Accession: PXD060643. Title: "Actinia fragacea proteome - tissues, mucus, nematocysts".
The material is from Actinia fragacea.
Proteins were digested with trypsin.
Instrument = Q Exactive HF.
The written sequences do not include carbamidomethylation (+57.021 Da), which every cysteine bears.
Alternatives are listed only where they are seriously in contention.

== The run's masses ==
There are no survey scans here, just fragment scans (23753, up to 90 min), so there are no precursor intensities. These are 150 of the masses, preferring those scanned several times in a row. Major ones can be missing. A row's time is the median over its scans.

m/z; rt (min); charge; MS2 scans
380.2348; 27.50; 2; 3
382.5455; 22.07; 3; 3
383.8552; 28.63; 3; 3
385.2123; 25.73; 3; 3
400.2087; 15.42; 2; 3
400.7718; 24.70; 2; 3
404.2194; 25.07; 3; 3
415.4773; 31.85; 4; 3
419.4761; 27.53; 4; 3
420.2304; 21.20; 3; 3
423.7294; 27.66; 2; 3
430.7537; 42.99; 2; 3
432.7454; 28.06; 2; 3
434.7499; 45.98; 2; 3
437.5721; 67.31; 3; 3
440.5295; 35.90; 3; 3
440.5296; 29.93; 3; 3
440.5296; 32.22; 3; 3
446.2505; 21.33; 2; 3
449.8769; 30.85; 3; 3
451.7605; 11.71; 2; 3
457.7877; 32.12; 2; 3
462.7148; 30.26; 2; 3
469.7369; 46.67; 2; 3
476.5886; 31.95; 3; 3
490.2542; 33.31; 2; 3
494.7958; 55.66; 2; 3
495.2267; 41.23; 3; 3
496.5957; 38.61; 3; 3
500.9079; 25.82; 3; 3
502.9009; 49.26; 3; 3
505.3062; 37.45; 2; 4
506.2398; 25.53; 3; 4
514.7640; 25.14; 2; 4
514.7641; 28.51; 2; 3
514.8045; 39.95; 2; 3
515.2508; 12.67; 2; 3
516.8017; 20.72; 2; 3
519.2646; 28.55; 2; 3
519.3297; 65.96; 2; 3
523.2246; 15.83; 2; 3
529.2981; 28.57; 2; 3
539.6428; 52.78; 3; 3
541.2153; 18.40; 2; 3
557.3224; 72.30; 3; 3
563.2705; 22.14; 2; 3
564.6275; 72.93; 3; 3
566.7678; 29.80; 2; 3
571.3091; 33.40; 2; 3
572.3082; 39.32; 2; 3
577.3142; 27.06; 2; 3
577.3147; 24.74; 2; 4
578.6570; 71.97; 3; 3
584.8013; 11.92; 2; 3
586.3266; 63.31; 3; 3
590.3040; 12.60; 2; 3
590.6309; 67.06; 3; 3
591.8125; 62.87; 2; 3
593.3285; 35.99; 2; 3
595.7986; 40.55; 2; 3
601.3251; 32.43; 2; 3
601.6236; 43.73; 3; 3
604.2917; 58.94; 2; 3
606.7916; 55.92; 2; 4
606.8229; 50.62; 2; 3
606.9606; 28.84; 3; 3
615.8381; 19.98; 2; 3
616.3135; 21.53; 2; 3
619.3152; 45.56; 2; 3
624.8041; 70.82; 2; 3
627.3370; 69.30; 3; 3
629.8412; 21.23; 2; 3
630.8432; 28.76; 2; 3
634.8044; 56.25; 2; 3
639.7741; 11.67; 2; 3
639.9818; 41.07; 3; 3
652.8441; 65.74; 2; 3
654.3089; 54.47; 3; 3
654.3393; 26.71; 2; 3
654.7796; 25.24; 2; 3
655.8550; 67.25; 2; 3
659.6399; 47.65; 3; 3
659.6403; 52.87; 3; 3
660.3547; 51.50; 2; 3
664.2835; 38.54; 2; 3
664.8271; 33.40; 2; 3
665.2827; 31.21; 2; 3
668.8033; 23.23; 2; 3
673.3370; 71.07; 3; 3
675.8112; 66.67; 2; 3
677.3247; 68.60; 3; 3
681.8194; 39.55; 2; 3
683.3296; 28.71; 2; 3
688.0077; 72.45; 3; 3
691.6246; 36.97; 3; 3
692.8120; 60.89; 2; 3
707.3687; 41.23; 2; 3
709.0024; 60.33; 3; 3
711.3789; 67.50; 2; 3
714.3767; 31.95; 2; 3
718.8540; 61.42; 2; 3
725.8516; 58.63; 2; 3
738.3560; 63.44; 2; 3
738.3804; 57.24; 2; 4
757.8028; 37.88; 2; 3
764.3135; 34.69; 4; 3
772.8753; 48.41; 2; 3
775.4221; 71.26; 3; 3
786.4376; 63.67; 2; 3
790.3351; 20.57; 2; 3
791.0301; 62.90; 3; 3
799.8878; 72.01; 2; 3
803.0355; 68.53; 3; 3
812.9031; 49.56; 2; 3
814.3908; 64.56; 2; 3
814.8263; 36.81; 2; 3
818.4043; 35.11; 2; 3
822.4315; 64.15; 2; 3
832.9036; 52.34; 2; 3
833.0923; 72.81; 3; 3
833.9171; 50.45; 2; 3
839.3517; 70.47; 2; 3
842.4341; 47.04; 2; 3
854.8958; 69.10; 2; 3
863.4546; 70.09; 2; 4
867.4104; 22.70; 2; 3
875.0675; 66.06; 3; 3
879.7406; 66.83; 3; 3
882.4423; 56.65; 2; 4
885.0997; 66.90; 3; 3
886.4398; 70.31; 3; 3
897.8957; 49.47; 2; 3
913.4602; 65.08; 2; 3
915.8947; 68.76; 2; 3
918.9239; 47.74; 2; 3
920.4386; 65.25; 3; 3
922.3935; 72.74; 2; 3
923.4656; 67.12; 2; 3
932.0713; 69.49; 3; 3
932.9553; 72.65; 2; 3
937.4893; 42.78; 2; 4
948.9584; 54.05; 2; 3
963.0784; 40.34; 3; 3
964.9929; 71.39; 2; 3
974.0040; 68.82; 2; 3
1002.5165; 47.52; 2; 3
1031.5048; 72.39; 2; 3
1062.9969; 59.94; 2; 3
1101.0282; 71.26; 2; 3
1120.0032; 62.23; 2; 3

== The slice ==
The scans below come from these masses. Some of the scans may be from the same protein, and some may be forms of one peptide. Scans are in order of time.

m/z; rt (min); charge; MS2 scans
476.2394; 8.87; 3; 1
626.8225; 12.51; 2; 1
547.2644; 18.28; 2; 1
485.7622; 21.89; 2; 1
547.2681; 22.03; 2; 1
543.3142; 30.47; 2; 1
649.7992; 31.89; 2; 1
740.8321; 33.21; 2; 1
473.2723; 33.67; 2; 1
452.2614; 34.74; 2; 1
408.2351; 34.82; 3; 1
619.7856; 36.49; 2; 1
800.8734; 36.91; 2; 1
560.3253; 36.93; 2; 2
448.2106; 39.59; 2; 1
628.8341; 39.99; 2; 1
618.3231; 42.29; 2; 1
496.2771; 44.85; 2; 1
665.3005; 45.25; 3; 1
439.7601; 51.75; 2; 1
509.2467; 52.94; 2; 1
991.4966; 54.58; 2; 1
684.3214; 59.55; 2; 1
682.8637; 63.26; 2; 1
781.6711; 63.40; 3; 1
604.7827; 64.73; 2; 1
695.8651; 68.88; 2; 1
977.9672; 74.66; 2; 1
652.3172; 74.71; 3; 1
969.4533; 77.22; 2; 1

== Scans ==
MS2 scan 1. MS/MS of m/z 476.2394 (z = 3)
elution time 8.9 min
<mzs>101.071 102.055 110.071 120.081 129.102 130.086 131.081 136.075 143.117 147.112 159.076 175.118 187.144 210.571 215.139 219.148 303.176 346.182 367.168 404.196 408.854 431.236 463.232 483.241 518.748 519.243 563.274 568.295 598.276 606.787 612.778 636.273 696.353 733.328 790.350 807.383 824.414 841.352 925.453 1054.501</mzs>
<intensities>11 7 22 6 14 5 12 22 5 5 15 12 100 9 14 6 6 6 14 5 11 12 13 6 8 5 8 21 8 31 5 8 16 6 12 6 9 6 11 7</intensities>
Shortlist:
1. TLSAETQQHQQR [0.99]
Source protein: ATPase family AAA domain-containing protein 3-like (LOC116308275, A0A6P8JDE1, Actinia tenebrosa)
Identified fragments:
175.12	y1
303.18	y2
431.24	y3
568.30	y4
696.35	y5
824.41	y6
925.45	y7
463.23	y7^2
1054.50	y8
563.27	y9^2
606.79	y10^2
215.14	b2
807.38	y6-NH3
404.20	y6-NH3^2
518.75	y8-H2O^2
519.24	y8-NH3^2
598.28	y10-NH3^2
187.14	a2
131.08	internal-SA-CO
159.08	internal-SA
101.07	imm(Q)
102.06	imm(E)
110.07	imm(H)

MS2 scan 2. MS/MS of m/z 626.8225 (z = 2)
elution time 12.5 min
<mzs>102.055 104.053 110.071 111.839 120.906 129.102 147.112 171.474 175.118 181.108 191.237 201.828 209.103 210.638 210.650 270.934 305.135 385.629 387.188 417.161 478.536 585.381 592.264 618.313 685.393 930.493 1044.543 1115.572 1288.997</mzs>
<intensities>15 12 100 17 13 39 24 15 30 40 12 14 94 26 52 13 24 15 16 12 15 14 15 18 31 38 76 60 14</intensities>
Shortlist:
1. HANGSTPTAQLR [0.90]
Source protein: Succinate dehydrogenase [ubiquinone] flavoprotein subunit, mitochondrial (LOC116293155, A0A6P8HUS3, Actinia tenebrosa)
Identified fragments:
175.12	y1
685.39	y6
930.49	y9
1044.54	y10
1115.57	y11
209.10	b2
305.14	b3-H2O
181.11	a2
618.31	prec-NH3^2
387.19	internal-STPT
110.07	imm(H)

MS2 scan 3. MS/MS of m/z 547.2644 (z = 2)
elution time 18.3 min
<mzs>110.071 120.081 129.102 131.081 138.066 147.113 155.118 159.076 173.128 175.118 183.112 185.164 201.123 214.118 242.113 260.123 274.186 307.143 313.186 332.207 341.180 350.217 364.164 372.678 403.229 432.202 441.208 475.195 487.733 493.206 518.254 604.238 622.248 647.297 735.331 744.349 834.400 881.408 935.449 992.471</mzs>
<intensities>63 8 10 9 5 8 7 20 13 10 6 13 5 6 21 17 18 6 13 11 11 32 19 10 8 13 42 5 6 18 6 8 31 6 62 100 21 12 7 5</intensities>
Shortlist:
1. TGTVLEEGCK [0.99]
Source protein: Succinate dehydrogenase [ubiquinone] flavoprotein subunit, mitochondrial (LOC116293155, A0A6P8HUS3, Actinia tenebrosa)
Identified fragments:
147.11	y1
307.14	y2
364.16	y3
493.21	y4
622.25	y5
735.33	y6
834.40	y7
935.45	y8
992.47	y9
159.08	b2
260.12	b3
129.10	y1-H2O
475.20	y4-H2O
604.24	y5-H2O
487.73	y9-H2O^2
242.11	b3-H2O
341.18	b4-H2O
131.08	a2

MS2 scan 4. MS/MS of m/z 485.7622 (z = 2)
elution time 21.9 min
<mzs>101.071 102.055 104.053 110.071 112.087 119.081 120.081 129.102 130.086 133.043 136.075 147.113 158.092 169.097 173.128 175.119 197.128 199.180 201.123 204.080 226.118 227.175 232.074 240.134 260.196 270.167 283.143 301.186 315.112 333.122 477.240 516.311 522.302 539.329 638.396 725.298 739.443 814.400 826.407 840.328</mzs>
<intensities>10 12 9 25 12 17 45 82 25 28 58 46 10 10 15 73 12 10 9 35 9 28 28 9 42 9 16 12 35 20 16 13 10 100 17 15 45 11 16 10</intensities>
Shortlist:
1. CATVPPAVR [0.99]
Source protein: Succinate dehydrogenase [ubiquinone] flavoprotein subunit, mitochondrial (LOC116293155, A0A6P8HUS3, Actinia tenebrosa)
Identified fragments:
175.12	y1
539.33	y5
270.17	y5^2
638.40	y6
739.44	y7
232.07	b2
333.12	b3
158.09	y1-NH3
522.30	y5-NH3
315.11	b3-H2O
133.04	a1
204.08	a2
169.10	internal-PA
173.13	internal-TV-CO
197.13	internal-VP
201.12	internal-TV
112.09	imm(R-NH3)

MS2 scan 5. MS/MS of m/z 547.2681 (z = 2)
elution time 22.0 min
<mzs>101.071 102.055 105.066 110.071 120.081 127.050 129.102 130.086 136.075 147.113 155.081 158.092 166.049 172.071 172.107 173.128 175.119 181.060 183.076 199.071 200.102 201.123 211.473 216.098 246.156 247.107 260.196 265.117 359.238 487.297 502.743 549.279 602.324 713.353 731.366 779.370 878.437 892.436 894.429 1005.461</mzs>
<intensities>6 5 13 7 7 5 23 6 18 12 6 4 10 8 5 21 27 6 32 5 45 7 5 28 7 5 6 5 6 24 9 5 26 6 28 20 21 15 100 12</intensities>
Shortlist:
1. AQYEDQLAR [0.99]
Source protein: ATPase family AAA domain-containing protein 3-like (LOC116308275, A0A6P8JDE1, Actinia tenebrosa)
Identified fragments:
175.12	y1
246.16	y2
359.24	y3
487.30	y4
602.32	y5
731.37	y6
894.43	y7
200.10	b2
158.09	y1-NH3
713.35	y6-H2O
1005.46	y8-NH3
502.74	y8-H2O^2
183.08	b2-NH3
172.11	a2
101.07	imm(Q)
102.06	imm(E)
136.08	imm(Y)

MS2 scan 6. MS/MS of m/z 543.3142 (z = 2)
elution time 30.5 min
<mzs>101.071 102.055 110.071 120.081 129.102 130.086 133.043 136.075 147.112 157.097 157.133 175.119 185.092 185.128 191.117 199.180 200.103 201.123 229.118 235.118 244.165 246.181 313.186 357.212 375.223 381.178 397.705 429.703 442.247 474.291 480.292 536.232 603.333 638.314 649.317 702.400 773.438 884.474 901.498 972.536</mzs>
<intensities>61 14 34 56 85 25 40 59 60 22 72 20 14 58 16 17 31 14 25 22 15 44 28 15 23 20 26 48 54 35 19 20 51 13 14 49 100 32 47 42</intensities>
Shortlist: no confident match

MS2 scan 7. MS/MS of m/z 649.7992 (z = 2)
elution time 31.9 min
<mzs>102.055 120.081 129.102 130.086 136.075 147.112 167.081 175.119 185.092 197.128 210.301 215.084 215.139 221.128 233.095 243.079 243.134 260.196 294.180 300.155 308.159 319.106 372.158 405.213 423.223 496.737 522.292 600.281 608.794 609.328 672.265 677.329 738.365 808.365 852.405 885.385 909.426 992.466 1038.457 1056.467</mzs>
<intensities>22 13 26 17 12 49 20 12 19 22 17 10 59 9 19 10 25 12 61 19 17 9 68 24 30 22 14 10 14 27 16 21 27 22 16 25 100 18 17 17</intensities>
Shortlist:
1. ELM[Oxidation]GNESVEFK [0.99]
Source protein: Adseverin-like (LOC116296709, A0A6P8I6H3, Actinia tenebrosa)
Identified fragments:
147.11	y1
294.18	y2
423.22	y3
522.29	y4
609.33	y5
738.37	y6
852.41	y7
909.43	y8
1056.47	y9
243.13	b2
129.10	y1-H2O
130.09	y1-NH3
405.21	y3-H2O
992.47	y9-CH4SO
1038.46	y9-H2O
372.16	b3-H2O
672.27	b6-H2O
102.06	a1
215.14	a2
319.11	internal-M[Oxidation]GN
120.08	imm(F)

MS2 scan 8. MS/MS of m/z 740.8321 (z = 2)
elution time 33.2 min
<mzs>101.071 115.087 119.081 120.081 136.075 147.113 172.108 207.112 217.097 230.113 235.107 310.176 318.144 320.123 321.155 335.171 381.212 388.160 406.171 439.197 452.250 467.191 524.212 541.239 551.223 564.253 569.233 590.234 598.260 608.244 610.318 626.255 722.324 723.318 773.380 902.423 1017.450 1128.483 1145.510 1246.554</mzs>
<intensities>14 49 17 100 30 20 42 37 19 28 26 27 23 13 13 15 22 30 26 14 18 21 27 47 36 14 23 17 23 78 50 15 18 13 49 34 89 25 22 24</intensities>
Shortlist:
1. FSTQDEYGTAAYK [0.99]
Source protein: Gelsolin-like protein 1 (LOC116300249, A0A6P8I8P5, Actinia tenebrosa)
Identified fragments:
147.11	y1
310.18	y2
381.21	y3
452.25	y4
610.32	y6
773.38	y7
902.42	y8
1017.45	y9
1145.51	y10
1246.55	y11
235.11	b2
1128.48	y10-NH3
564.25	y10-H2O^2
217.10	b2-H2O
318.14	b3-H2O
207.11	a2
230.11	internal-TQ
101.07	imm(Q)
120.08	imm(F)
136.08	imm(Y)

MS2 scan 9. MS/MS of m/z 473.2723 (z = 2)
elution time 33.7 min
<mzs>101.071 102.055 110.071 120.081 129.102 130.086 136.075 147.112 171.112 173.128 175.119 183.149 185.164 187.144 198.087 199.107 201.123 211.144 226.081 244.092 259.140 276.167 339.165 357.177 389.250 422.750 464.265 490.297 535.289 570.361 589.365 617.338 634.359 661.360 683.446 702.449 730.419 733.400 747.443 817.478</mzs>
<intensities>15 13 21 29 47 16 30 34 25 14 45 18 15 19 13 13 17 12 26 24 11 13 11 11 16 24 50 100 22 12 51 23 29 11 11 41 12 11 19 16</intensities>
Shortlist:
1. QDLVTITR [0.99]
Source protein: Atrial natriuretic peptide-converting enzyme-like (LOC116292410, A0A6P8HSE4, Actinia tenebrosa)
Identified fragments:
175.12	y1
276.17	y2
389.25	y3
490.30	y4
589.37	y5
702.45	y6
817.48	y7
244.09	b2
357.18	b3
259.14	y2-NH3
226.08	b2-H2O
339.17	b3-H2O
101.07	a1
464.27	prec-H2O^2
173.13	internal-VT-CO
201.12	internal-VT

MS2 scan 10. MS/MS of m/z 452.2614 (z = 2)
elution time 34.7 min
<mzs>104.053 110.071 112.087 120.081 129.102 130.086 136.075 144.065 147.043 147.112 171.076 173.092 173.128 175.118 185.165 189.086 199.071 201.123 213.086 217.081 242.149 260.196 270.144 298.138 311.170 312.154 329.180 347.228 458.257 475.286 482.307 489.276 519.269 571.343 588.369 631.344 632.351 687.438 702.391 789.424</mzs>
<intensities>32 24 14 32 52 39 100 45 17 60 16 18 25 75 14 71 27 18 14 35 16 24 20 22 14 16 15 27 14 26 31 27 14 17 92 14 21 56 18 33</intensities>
Shortlist:
1. DTVLQSIK [0.99]
Source protein: ATPase family AAA domain-containing protein 3-like (LOC116308275, A0A6P8JDE1, Actinia tenebrosa)
Identified fragments:
147.11	y1
260.20	y2
347.23	y3
475.29	y4
588.37	y5
687.44	y6
217.08	b2
129.10	y1-H2O
130.09	y1-NH3
458.26	y4-NH3
571.34	y5-NH3
199.07	b2-H2O
298.14	b3-H2O
189.09	a2
173.13	internal-TV-CO
201.12	internal-TV
242.15	internal-LQ
311.17	internal-LQS-H2O
329.18	internal-LQS

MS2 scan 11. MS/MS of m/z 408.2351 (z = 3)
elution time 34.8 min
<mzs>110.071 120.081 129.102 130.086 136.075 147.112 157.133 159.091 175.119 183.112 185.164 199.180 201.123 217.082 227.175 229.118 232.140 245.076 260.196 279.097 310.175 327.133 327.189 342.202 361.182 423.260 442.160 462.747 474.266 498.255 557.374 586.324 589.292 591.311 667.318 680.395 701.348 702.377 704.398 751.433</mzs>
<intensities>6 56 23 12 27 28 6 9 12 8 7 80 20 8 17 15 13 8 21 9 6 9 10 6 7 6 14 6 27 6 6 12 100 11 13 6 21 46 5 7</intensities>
Shortlist:
1. LIDEAYKELK with an M+1 precursor [0.90]
Source protein: Succinate dehydrogenase [ubiquinone] flavoprotein subunit, mitochondrial (LOC116293155, A0A6P8HUS3, Actinia tenebrosa)
Identified fragments:
147.11	y1
260.20	y2
680.40	y5
751.43	y6
498.26	y8^2
227.18	b2
342.20	b3
129.10	y1-H2O
130.09	y1-NH3
199.18	a2
136.08	imm(Y)

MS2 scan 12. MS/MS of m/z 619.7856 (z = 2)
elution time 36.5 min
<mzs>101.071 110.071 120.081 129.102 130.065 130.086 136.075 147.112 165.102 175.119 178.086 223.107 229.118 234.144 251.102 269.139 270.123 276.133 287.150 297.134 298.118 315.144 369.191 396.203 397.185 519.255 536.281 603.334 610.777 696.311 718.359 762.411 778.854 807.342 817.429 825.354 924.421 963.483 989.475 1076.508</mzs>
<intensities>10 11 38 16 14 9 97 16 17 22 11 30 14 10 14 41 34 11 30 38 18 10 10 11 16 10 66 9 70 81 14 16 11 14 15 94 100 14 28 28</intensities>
Shortlist:
1. QWVECPTYR [0.99]
Source protein: Collagen alpha-1(XV) chain-like (LOC116299675, A0A6P8IAL6, Actinia tenebrosa)
Identified fragments:
175.12	y1
536.28	y4
696.31	y5
825.35	y6
924.42	y7
315.14	b2
519.26	y4-NH3
807.34	y6-H2O
297.13	b2-H2O
298.12	b2-NH3
396.20	b3-H2O
397.19	b3-NH3
101.07	a1
287.15	a2
610.78	prec-H2O^2
229.12	internal-VE
136.08	imm(Y)

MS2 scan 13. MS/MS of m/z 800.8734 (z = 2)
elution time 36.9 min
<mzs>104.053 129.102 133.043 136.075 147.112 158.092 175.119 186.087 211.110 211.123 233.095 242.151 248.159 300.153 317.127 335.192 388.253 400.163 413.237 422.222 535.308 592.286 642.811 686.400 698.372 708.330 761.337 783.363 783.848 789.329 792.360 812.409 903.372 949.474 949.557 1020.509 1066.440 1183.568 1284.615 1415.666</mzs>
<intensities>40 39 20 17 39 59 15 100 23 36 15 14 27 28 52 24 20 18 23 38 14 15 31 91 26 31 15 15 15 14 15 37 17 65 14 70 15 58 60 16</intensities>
Shortlist:
1. NAMTYAHNYLSSTK [0.99]
Source protein: Gelsolin-like protein 1 (LOC116300249, A0A6P8I8P5, Actinia tenebrosa)
Identified fragments:
147.11	y1
248.16	y2
335.19	y3
422.22	y4
535.31	y5
698.37	y6
812.41	y7
949.47	y8
1020.51	y9
1183.57	y10
592.29	y10^2
1284.62	y11
642.81	y11^2
1415.67	y12
708.33	y12^2
186.09	b2
317.13	b3
789.33	b7
903.37	b8
1066.44	b9
129.10	y1-H2O
400.16	b4-H2O
158.09	a2
761.34	a7
792.36	prec-NH3^2
233.10	internal-MT
104.05	imm(M)
136.08	imm(Y)

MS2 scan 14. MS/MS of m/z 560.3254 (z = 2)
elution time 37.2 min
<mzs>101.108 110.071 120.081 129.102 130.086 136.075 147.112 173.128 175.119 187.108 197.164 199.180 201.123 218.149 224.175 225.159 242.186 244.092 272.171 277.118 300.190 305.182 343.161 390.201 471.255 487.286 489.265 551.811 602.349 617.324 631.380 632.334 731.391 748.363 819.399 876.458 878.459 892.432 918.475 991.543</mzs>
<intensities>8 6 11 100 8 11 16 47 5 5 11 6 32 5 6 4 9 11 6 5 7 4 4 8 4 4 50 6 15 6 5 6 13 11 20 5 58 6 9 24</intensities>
Shortlist:
1. KLFELPSSAK [0.99]
Source protein: Adseverin-like (LOC116296709, A0A6P8I6H3, Actinia tenebrosa)
Identified fragments:
147.11	y1
218.15	y2
305.18	y3
489.27	y5
602.35	y6
731.39	y7
878.46	y8
991.54	y9
242.19	b2
631.38	b5
129.10	y1-H2O
130.09	y1-NH3
201.12	y2-NH3
471.26	y5-H2O
224.18	b2-H2O
225.16	b2-NH3
101.11	a1
551.81	prec-NH3^2
277.12	internal-FE
343.16	internal-PSSA
390.20	internal-LFE
120.08	imm(F)

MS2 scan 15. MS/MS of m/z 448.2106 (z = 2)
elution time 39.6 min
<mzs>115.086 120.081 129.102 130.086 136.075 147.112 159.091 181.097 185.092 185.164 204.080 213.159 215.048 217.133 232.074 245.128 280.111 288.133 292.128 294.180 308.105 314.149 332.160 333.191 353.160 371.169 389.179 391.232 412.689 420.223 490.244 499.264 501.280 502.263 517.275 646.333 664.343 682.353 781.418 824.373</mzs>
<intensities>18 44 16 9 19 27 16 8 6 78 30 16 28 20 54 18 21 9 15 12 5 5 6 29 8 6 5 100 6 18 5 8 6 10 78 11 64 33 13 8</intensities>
Shortlist:
1. ACFPSWK [0.99]
Source protein: Adseverin-like (LOC116296709, A0A6P8I6H3, Actinia tenebrosa)
Identified fragments:
147.11	y1
333.19	y2
420.22	y3
517.28	y4
664.34	y5
824.37	y6
412.69	y6^2
232.07	b2
129.10	y1-H2O
130.09	y1-NH3
499.26	y4-H2O
646.33	y5-H2O
204.08	a2
185.09	internal-PS
217.13	internal-FP-CO
245.13	internal-FP
280.11	internal-CF-CO
308.11	internal-CF
314.15	internal-FPS-H2O
332.16	internal-FPS
353.16	internal-PSW-H2O
371.17	internal-PSW
120.08	imm(F)
159.09	imm(W)

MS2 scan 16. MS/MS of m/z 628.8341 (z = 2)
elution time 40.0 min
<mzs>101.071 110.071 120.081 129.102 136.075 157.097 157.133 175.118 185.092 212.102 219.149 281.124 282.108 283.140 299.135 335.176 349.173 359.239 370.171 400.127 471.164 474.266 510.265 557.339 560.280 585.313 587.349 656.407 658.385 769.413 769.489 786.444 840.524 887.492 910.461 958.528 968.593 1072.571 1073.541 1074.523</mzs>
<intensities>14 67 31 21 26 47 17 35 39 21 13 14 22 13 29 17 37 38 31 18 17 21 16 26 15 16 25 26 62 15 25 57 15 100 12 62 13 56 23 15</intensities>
Shortlist:
1. SPNASQALELAR [0.99]
Source protein: ATPase family AAA domain-containing protein 3-like (LOC116308275, A0A6P8JDE1, Actinia tenebrosa)
Identified fragments:
175.12	y1
359.24	y3
887.49	y8
958.53	y9
1072.57	y10
585.31	y11^2
185.09	b2
299.14	b3
370.17	b4
281.12	b3-H2O
282.11	b3-NH3
157.10	a2
212.10	internal-PN
283.14	internal-PNA
101.07	imm(Q)
Likely co-fragmented peptide: ECQALVLAPTR [z=2] - y5 557.34, y6 656.41, y7 769.49, y8 840.52

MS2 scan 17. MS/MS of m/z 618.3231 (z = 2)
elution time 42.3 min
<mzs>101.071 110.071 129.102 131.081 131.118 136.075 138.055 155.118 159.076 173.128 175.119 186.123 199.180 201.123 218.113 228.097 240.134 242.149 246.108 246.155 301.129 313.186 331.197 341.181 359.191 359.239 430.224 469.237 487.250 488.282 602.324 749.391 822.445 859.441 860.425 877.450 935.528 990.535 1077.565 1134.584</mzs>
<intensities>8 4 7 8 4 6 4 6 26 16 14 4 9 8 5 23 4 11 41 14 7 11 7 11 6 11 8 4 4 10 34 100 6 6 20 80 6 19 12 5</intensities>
Shortlist:
1. TGSLQFNEIAR [0.99]
Source protein: Gelsolin-like protein 1 (LOC116300249, A0A6P8I8P5, Actinia tenebrosa)
Identified fragments:
175.12	y1
246.16	y2
359.24	y3
488.28	y4
602.32	y5
749.39	y6
877.45	y7
990.54	y8
1077.57	y9
1134.58	y10
159.08	b2
246.11	b3
359.19	b4
487.25	b5
859.44	y7-H2O
860.43	y7-NH3
430.22	y7-H2O^2
228.10	b3-H2O
341.18	b4-H2O
469.24	b5-H2O
131.08	a2
218.11	a3
331.20	a4
173.13	internal-SL-CO
201.12	internal-SL
242.15	internal-LQ
101.07	imm(Q)

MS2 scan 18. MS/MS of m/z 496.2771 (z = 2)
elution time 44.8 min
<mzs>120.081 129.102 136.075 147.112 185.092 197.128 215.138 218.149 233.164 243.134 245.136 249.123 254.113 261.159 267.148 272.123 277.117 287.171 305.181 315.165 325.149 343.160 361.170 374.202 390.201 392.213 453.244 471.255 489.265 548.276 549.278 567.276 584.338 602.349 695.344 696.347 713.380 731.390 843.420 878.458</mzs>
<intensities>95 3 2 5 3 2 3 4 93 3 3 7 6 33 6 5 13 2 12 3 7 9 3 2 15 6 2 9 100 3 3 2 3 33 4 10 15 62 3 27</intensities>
Against scan 14, the neutral mass is about 128.10 Da lighter. Shared peaks include that scan's y1, y2, y3, y5, y6, y7 and y8.
Shortlist:
1. LFELPSSAK [0.99]
Source protein: Adseverin-like (LOC116296709, A0A6P8I6H3, Actinia tenebrosa)
Identified fragments:
147.11	y1
218.15	y2
305.18	y3
392.21	y4
489.27	y5
245.14	y5^2
602.35	y6
731.39	y7
878.46	y8
261.16	b2
390.20	b3
129.10	y1-H2O
287.17	y3-H2O
374.20	y4-H2O
471.26	y5-H2O
584.34	y6-H2O
713.38	y7-H2O
233.16	a2
185.09	internal-PS
215.14	internal-EL-CO
243.13	internal-EL
249.12	internal-FE-CO
254.11	internal-PSS-H2O
272.12	internal-PSS
277.12	internal-FE
343.16	internal-PSSA
120.08	imm(F)

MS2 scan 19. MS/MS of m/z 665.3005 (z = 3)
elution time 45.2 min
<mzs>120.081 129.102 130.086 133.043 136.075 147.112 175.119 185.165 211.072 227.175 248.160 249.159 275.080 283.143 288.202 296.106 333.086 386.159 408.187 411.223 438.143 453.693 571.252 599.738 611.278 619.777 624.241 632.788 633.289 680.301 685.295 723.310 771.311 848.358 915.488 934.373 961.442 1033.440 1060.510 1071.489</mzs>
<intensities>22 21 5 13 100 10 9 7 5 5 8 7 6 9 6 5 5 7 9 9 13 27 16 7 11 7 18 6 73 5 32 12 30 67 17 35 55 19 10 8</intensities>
Shortlist:
1. FYKGDCYVIYNCYTK [0.99]
Source protein: Adseverin-like (LOC116296709, A0A6P8I6H3, Actinia tenebrosa)
Identified fragments:
147.11	y1
248.16	y2
411.22	y3
571.25	y4
685.30	y5
848.36	y6
961.44	y7
1060.51	y8
611.28	b5
771.31	b6
386.16	b6^2
934.37	b7
1033.44	b8
129.10	y1-H2O
130.09	y1-NH3
283.14	a2
275.08	internal-NC
333.09	internal-GDC
438.14	internal-YNC
120.08	imm(F)
133.04	imm(C(cam))
136.08	imm(Y)

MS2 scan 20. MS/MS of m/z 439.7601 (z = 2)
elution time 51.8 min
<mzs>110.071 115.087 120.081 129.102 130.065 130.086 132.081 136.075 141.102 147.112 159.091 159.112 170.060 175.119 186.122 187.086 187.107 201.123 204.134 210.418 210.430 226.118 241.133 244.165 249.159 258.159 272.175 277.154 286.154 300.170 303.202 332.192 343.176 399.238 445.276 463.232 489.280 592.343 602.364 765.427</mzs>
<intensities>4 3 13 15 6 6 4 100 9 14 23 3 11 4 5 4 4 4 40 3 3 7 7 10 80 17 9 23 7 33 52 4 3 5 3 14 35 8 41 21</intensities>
Shortlist:
1. LYIWVGK [0.99]
Source protein: Adseverin-like (LOC116296709, A0A6P8I6H3, Actinia tenebrosa)
Identified fragments:
147.11	y1
204.13	y2
303.20	y3
489.28	y4
602.36	y5
765.43	y6
277.15	b2
129.10	y1-H2O
130.09	y1-NH3
186.12	y2-H2O
187.11	y2-NH3
249.16	a2
258.16	internal-WV-CO
272.18	internal-IW-CO
286.15	internal-WV
300.17	internal-IW
343.18	internal-WVG
399.24	internal-IWV
463.23	internal-YIW
136.08	imm(Y)
159.09	imm(W)

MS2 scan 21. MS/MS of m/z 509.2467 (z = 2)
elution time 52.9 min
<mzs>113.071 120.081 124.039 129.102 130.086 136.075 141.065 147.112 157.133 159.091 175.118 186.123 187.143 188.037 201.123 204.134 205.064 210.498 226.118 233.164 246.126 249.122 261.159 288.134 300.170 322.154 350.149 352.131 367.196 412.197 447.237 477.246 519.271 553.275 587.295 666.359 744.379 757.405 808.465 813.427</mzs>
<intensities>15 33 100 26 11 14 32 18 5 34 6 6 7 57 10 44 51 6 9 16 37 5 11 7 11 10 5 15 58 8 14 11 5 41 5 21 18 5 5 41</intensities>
Shortlist:
1. GM[Oxidation]FLWYGK [0.99]
Source protein: Adseverin-like (LOC116296709, A0A6P8I6H3, Actinia tenebrosa)
Identified fragments:
147.11	y1
204.13	y2
367.20	y3
553.28	y4
666.36	y5
813.43	y6
205.06	b2
352.13	b3
129.10	y1-H2O
130.09	y1-NH3
186.12	y2-H2O
141.07	b2-CH4SO
288.13	b3-CH4SO
587.30	b5-CH4SO
477.25	prec-CH4SO^2
233.16	internal-FL-CO
261.16	internal-FL
300.17	internal-LW
322.15	internal-WY-CO
350.15	internal-WY
447.24	internal-FLW
120.08	imm(F)
136.08	imm(Y)
159.09	imm(W)

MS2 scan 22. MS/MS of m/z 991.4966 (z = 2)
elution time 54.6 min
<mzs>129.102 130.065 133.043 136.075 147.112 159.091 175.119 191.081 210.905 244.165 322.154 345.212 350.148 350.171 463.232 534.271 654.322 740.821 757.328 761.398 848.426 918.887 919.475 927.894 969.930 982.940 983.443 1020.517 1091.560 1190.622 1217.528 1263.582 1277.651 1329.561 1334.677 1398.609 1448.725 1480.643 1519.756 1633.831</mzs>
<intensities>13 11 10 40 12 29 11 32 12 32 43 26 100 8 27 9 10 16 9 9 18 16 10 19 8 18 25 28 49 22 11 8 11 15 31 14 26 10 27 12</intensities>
Shortlist:
1. YWLANGSVATASSSEITPK [0.99]
Source protein: Fascin (LOC116297236, A0A6P8I187, Actinia tenebrosa)
Identified fragments:
147.11	y1
244.17	y2
345.21	y3
761.40	y7
848.43	y8
919.48	y9
1020.52	y10
1091.56	y11
1190.62	y12
1277.65	y13
1334.68	y14
1448.73	y15
1519.76	y16
350.15	b2
463.23	b3
534.27	b4
129.10	y1-H2O
322.15	a2
136.08	imm(Y)
159.09	imm(W)

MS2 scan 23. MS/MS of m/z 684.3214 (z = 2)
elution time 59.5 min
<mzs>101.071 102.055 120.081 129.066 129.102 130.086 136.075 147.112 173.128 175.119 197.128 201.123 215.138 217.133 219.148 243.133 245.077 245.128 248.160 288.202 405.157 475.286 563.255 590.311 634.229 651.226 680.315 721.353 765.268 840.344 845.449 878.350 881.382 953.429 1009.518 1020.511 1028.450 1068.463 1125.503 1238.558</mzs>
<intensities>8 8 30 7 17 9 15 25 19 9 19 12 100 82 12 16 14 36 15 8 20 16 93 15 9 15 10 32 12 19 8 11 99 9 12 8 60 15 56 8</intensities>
Shortlist:
1. EIPFCMDNLTK [0.99]
Source protein: Gelsolin-like protein 1 (LOC116300249, A0A6P8I8P5, Actinia tenebrosa)
Identified fragments:
147.11	y1
248.16	y2
475.29	y4
590.31	y5
721.35	y6
881.38	y7
1028.45	y8
1125.50	y9
563.26	y9^2
243.13	b2
129.10	y1-H2O
130.09	y1-NH3
102.06	a1
215.14	a2
217.13	internal-PF-CO
245.13	internal-PF
405.16	internal-PFC
651.23	internal-PFCMD
765.27	internal-PFCMDN
120.08	imm(F)

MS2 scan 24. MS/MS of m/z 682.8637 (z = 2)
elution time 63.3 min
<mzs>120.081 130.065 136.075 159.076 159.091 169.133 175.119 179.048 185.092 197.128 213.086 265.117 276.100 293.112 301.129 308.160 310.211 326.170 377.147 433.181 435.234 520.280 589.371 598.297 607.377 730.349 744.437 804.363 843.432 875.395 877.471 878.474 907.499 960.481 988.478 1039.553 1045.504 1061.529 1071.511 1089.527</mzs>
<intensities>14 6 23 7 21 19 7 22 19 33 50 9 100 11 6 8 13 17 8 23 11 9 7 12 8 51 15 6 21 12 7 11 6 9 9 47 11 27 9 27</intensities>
Shortlist:
1. DPIPVLPTVHYN [0.90]
Source protein: Succinate dehydrogenase [ubiquinone] flavoprotein subunit, mitochondrial (LOC116293155, A0A6P8HUS3, Actinia tenebrosa)
Identified fragments:
433.18	y3
730.35	y6
843.43	y7
1039.55	y9
520.28	y9^2
213.09	b2
326.17	b3
308.16	b3-H2O
185.09	a2
310.21	internal-IPV
435.23	internal-PTVH
598.30	internal-PTVHY
607.38	internal-PVLPTV
136.08	imm(Y)

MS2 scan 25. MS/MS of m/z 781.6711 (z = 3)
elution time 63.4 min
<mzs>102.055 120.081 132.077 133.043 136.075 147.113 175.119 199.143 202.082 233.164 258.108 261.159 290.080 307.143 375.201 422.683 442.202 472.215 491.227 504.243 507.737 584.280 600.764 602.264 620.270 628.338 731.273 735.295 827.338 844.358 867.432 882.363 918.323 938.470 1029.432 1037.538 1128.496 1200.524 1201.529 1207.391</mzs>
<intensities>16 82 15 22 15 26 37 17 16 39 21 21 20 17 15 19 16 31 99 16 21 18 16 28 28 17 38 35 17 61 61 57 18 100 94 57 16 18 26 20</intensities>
Shortlist:
1. AQCEDENACEVVASPVFFDR [0.90]
Source protein: Collagen alpha-1(XV) chain-like (LOC116299675, A0A6P8IAL6, Actinia tenebrosa)
Identified fragments:
175.12	y1
584.28	y4
867.43	y7
938.47	y8
1037.54	y9
918.32	b8
1207.39	b10
102.06	imm(E)
120.08	imm(F)
133.04	imm(C(cam))

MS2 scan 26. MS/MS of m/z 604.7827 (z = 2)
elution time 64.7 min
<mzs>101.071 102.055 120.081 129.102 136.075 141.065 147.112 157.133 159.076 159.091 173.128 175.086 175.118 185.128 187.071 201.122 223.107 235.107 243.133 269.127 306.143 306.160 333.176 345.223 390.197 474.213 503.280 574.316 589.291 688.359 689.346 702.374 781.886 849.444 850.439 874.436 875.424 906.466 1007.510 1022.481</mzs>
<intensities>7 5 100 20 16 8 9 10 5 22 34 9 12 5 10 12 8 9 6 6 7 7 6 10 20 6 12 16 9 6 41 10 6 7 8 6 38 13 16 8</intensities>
Shortlist:
1. ADFWN[Deamidated]ALGGEK [0.98]
Source protein: Adseverin-like (LOC116296709, A0A6P8I6H3, Actinia tenebrosa)
Identified fragments:
147.11	y1
333.18	y3
390.20	y4
503.28	y5
574.32	y6
689.35	y7
875.42	y8
187.07	b2
129.10	y1-H2O
159.08	a2
306.14	a3
157.13	internal-AL-CO
185.13	internal-AL
102.06	imm(E)
120.08	imm(F)
159.09	imm(W)

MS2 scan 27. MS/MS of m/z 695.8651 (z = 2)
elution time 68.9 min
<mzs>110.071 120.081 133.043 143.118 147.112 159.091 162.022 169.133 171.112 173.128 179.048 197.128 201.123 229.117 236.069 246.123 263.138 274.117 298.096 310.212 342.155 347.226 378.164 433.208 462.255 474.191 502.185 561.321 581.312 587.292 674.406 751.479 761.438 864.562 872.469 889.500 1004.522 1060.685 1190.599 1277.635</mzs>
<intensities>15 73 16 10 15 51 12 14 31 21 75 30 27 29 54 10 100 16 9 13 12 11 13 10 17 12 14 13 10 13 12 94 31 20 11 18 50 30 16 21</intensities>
Shortlist:
1. ISWDQSLVDSLK [0.99]
Source protein: MAR-binding filament-like protein 1 (LOC116293354, A0A6P8HLK6, Actinia tenebrosa)
Identified fragments:
147.11	y1
347.23	y3
462.26	y4
561.32	y5
674.41	y6
761.44	y7
889.50	y8
1004.52	y9
1190.60	y10
1277.64	y11
201.12	b2
872.47	y8-NH3
587.29	y10-NH3^2
173.13	a2
159.09	imm(W)

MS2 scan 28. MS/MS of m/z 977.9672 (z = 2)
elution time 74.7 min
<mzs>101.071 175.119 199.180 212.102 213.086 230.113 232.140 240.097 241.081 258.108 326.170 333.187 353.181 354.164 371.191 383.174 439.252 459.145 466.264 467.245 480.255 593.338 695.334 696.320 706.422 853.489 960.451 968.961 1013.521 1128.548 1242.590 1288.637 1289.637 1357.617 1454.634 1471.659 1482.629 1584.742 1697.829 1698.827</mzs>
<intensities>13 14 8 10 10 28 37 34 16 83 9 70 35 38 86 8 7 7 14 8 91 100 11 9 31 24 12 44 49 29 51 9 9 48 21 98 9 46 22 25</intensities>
Shortlist:
1. QELLNDNDCFILFTGR [0.99]
Source protein: Adseverin-like (LOC116296709, A0A6P8I6H3, Actinia tenebrosa)
Identified fragments:
175.12	y1
232.14	y2
333.19	y3
480.26	y4
593.34	y5
706.42	y6
853.49	y7
1013.52	y8
1128.55	y9
1242.59	y10
1357.62	y11
1471.66	y12
1584.74	y13
1697.83	y14
258.11	b2
371.19	b3
1454.63	y12-NH3
240.10	b2-H2O
241.08	b2-NH3
353.18	b3-H2O
354.16	b3-NH3
466.26	b4-H2O
467.25	b4-NH3
695.33	b6-H2O
696.32	b6-NH3
101.07	a1
230.11	a2
968.96	prec-H2O^2
459.15	internal-NDND
1698.83	y14 M+1

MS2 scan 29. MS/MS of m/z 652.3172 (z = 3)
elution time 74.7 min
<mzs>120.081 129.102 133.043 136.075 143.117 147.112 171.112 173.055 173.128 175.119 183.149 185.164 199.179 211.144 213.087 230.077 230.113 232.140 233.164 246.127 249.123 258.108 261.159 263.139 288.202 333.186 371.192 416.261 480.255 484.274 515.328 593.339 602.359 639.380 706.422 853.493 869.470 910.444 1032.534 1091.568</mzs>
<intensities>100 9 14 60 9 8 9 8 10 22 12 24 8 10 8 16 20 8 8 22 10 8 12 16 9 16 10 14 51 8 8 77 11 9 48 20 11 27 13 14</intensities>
The same neutral mass as scan 28, in a different charge state and at about the same time. Shared peaks include scan 28's b3, y1, y2, y3, y4, y5, y6 and y7.
Shortlist:
1. QELLNDNDCFILFTGR [0.99]
Source protein: Adseverin-like (LOC116296709, A0A6P8I6H3, Actinia tenebrosa)
Identified fragments:
175.12	y1
232.14	y2
333.19	y3
480.26	y4
593.34	y5
706.42	y6
853.49	y7
258.11	b2
371.19	b3
484.27	b4
230.11	a2
230.08	internal-ND
233.16	internal-FI-CO
249.12	internal-FT
261.16	internal-FI
120.08	imm(F)
133.04	imm(C(cam))

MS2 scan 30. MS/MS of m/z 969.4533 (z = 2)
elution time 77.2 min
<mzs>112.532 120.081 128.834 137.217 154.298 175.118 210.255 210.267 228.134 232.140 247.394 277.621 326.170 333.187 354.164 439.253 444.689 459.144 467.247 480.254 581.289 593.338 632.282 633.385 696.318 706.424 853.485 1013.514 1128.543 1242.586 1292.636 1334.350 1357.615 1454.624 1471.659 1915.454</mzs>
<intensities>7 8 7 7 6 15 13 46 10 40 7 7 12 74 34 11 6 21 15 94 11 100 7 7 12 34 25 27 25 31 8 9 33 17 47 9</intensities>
Against scan 28, the neutral mass is about 17.03 Da lighter. The peaks in common include that scan's y5, y6, y7, y8, y9, y10, y11 and y12. Moved by the same mass: scan 28's b3 to 354.16.
Shortlist:
1. [Gln->pyro-Glu]-QELLNDNDCFILFTGR [0.99]
Source protein: Adseverin-like (LOC116296709, A0A6P8I6H3, Actinia tenebrosa)
Identified fragments:
175.12	y1
232.14	y2
333.19	y3
480.25	y4
593.34	y5
706.42	y6
853.49	y7
1013.51	y8
1128.54	y9
1242.59	y10
1357.62	y11
1471.66	y12
354.16	b3
467.25	b4
581.29	b5
696.32	b6
1454.62	y12-NH3
326.17	a3
439.25	a4
228.13	internal-LN
459.14	internal-NDND
120.08	imm(F)

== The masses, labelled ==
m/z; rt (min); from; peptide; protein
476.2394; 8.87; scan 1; TLSAETQQHQQR; ATPase family AAA domain-containing protein 3-like (A0A6P8JDE1)
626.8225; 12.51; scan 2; HANGSTPTAQLR; Succinate dehydrogenase [ubiquinone] flavoprotein subunit, mitochondrial (A0A6P8HUS3)
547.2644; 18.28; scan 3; TGTVLEEGCK; Succinate dehydrogenase [ubiquinone] flavoprotein subunit, mitochondrial (A0A6P8HUS3)
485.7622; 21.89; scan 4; CATVPPAVR; Succinate dehydrogenase [ubiquinone] flavoprotein subunit, mitochondrial (A0A6P8HUS3)
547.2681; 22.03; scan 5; AQYEDQLAR; ATPase family AAA domain-containing protein 3-like (A0A6P8JDE1)
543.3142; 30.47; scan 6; not assigned; -
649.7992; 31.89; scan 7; ELM[Oxidation]GNESVEFK; Adseverin-like (A0A6P8I6H3)
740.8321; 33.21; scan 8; FSTQDEYGTAAYK; Gelsolin-like protein 1 (A0A6P8I8P5)
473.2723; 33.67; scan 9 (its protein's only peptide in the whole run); QDLVTITR; Atrial natriuretic peptide-converting enzyme-like (A0A6P8HSE4) (rests on one peptide)
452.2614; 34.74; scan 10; DTVLQSIK; ATPase family AAA domain-containing protein 3-like (A0A6P8JDE1)
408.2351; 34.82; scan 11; LIDEAYKELK with an M+1 precursor; Succinate dehydrogenase [ubiquinone] flavoprotein subunit, mitochondrial (A0A6P8HUS3)
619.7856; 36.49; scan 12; QWVECPTYR; Collagen alpha-1(XV) chain-like (A0A6P8IAL6)
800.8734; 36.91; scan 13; NAMTYAHNYLSSTK; Gelsolin-like protein 1 (A0A6P8I8P5)
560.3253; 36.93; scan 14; KLFELPSSAK; Adseverin-like (A0A6P8I6H3)
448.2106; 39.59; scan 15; ACFPSWK; Adseverin-like (A0A6P8I6H3)
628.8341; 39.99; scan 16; SPNASQALELAR; ATPase family AAA domain-containing protein 3-like (A0A6P8JDE1)
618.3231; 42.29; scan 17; TGSLQFNEIAR; Gelsolin-like protein 1 (A0A6P8I8P5)
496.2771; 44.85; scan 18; LFELPSSAK; Adseverin-like (A0A6P8I6H3)
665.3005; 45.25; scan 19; FYKGDCYVIYNCYTK; Adseverin-like (A0A6P8I6H3)
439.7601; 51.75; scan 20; LYIWVGK; Adseverin-like (A0A6P8I6H3)
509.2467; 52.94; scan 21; GM[Oxidation]FLWYGK; Adseverin-like (A0A6P8I6H3)
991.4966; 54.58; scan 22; YWLANGSVATASSSEITPK; Fascin (A0A6P8I187)
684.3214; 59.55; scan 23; EIPFCMDNLTK; Gelsolin-like protein 1 (A0A6P8I8P5)
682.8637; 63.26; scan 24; DPIPVLPTVHYN; Succinate dehydrogenase [ubiquinone] flavoprotein subunit, mitochondrial (A0A6P8HUS3)
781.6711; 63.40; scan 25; AQCEDENACEVVASPVFFDR; Collagen alpha-1(XV) chain-like (A0A6P8IAL6)
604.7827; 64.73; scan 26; ADFWN[Deamidated]ALGGEK; Adseverin-like (A0A6P8I6H3)
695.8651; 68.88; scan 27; ISWDQSLVDSLK; MAR-binding filament-like protein 1 (A0A6P8HLK6)
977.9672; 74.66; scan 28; QELLNDNDCFILFTGR; Adseverin-like (A0A6P8I6H3)
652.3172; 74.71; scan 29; QELLNDNDCFILFTGR; Adseverin-like (A0A6P8I6H3)
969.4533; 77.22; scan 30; [Gln->pyro-Glu]-QELLNDNDCFILFTGR; Adseverin-like (A0A6P8I6H3)

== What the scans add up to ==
- Scans 1, 5, 10 and 16: 4 peptides of ATPase family AAA domain-containing protein 3-like (LOC116308275, A0A6P8JDE1, Actinia tenebrosa). These scans cover residues 74-85, 124-144 and 226-233 of its 602 residues.
- Scans 2, 3, 4, 11 and 24: 5 peptides of Succinate dehydrogenase [ubiquinone] flavoprotein subunit, mitochondrial (LOC116293155, A0A6P8HUS3, Actinia tenebrosa). These scans cover residues 398-409, 501-512, 528-547 and 654-662 of its 664 residues.
- Scans 7, 14, 15, 18, 19, 20, 21, 26, 28, 29 and 30: 9 peptides of Adseverin-like (LOC116296709, A0A6P8I6H3, Actinia tenebrosa). These scans cover residues 42-56, 103-113, 234-243, 289-304, 355-361, 572-579, 616-626 and 684-690 of its 836 residues.
- Scans 8, 13, 17 and 23: 4 peptides of Gelsolin-like protein 1 (LOC116300249, A0A6P8I8P5, Actinia tenebrosa). These scans cover residues 98-110, 180-190, 283-293 and 331-344 of its 366 residues.
- Scans 12 and 25: 2 peptides of Collagen alpha-1(XV) chain-like (LOC116299675, A0A6P8IAL6, Actinia tenebrosa). These scans cover residues 132-140 and 185-204 of its 231 residues.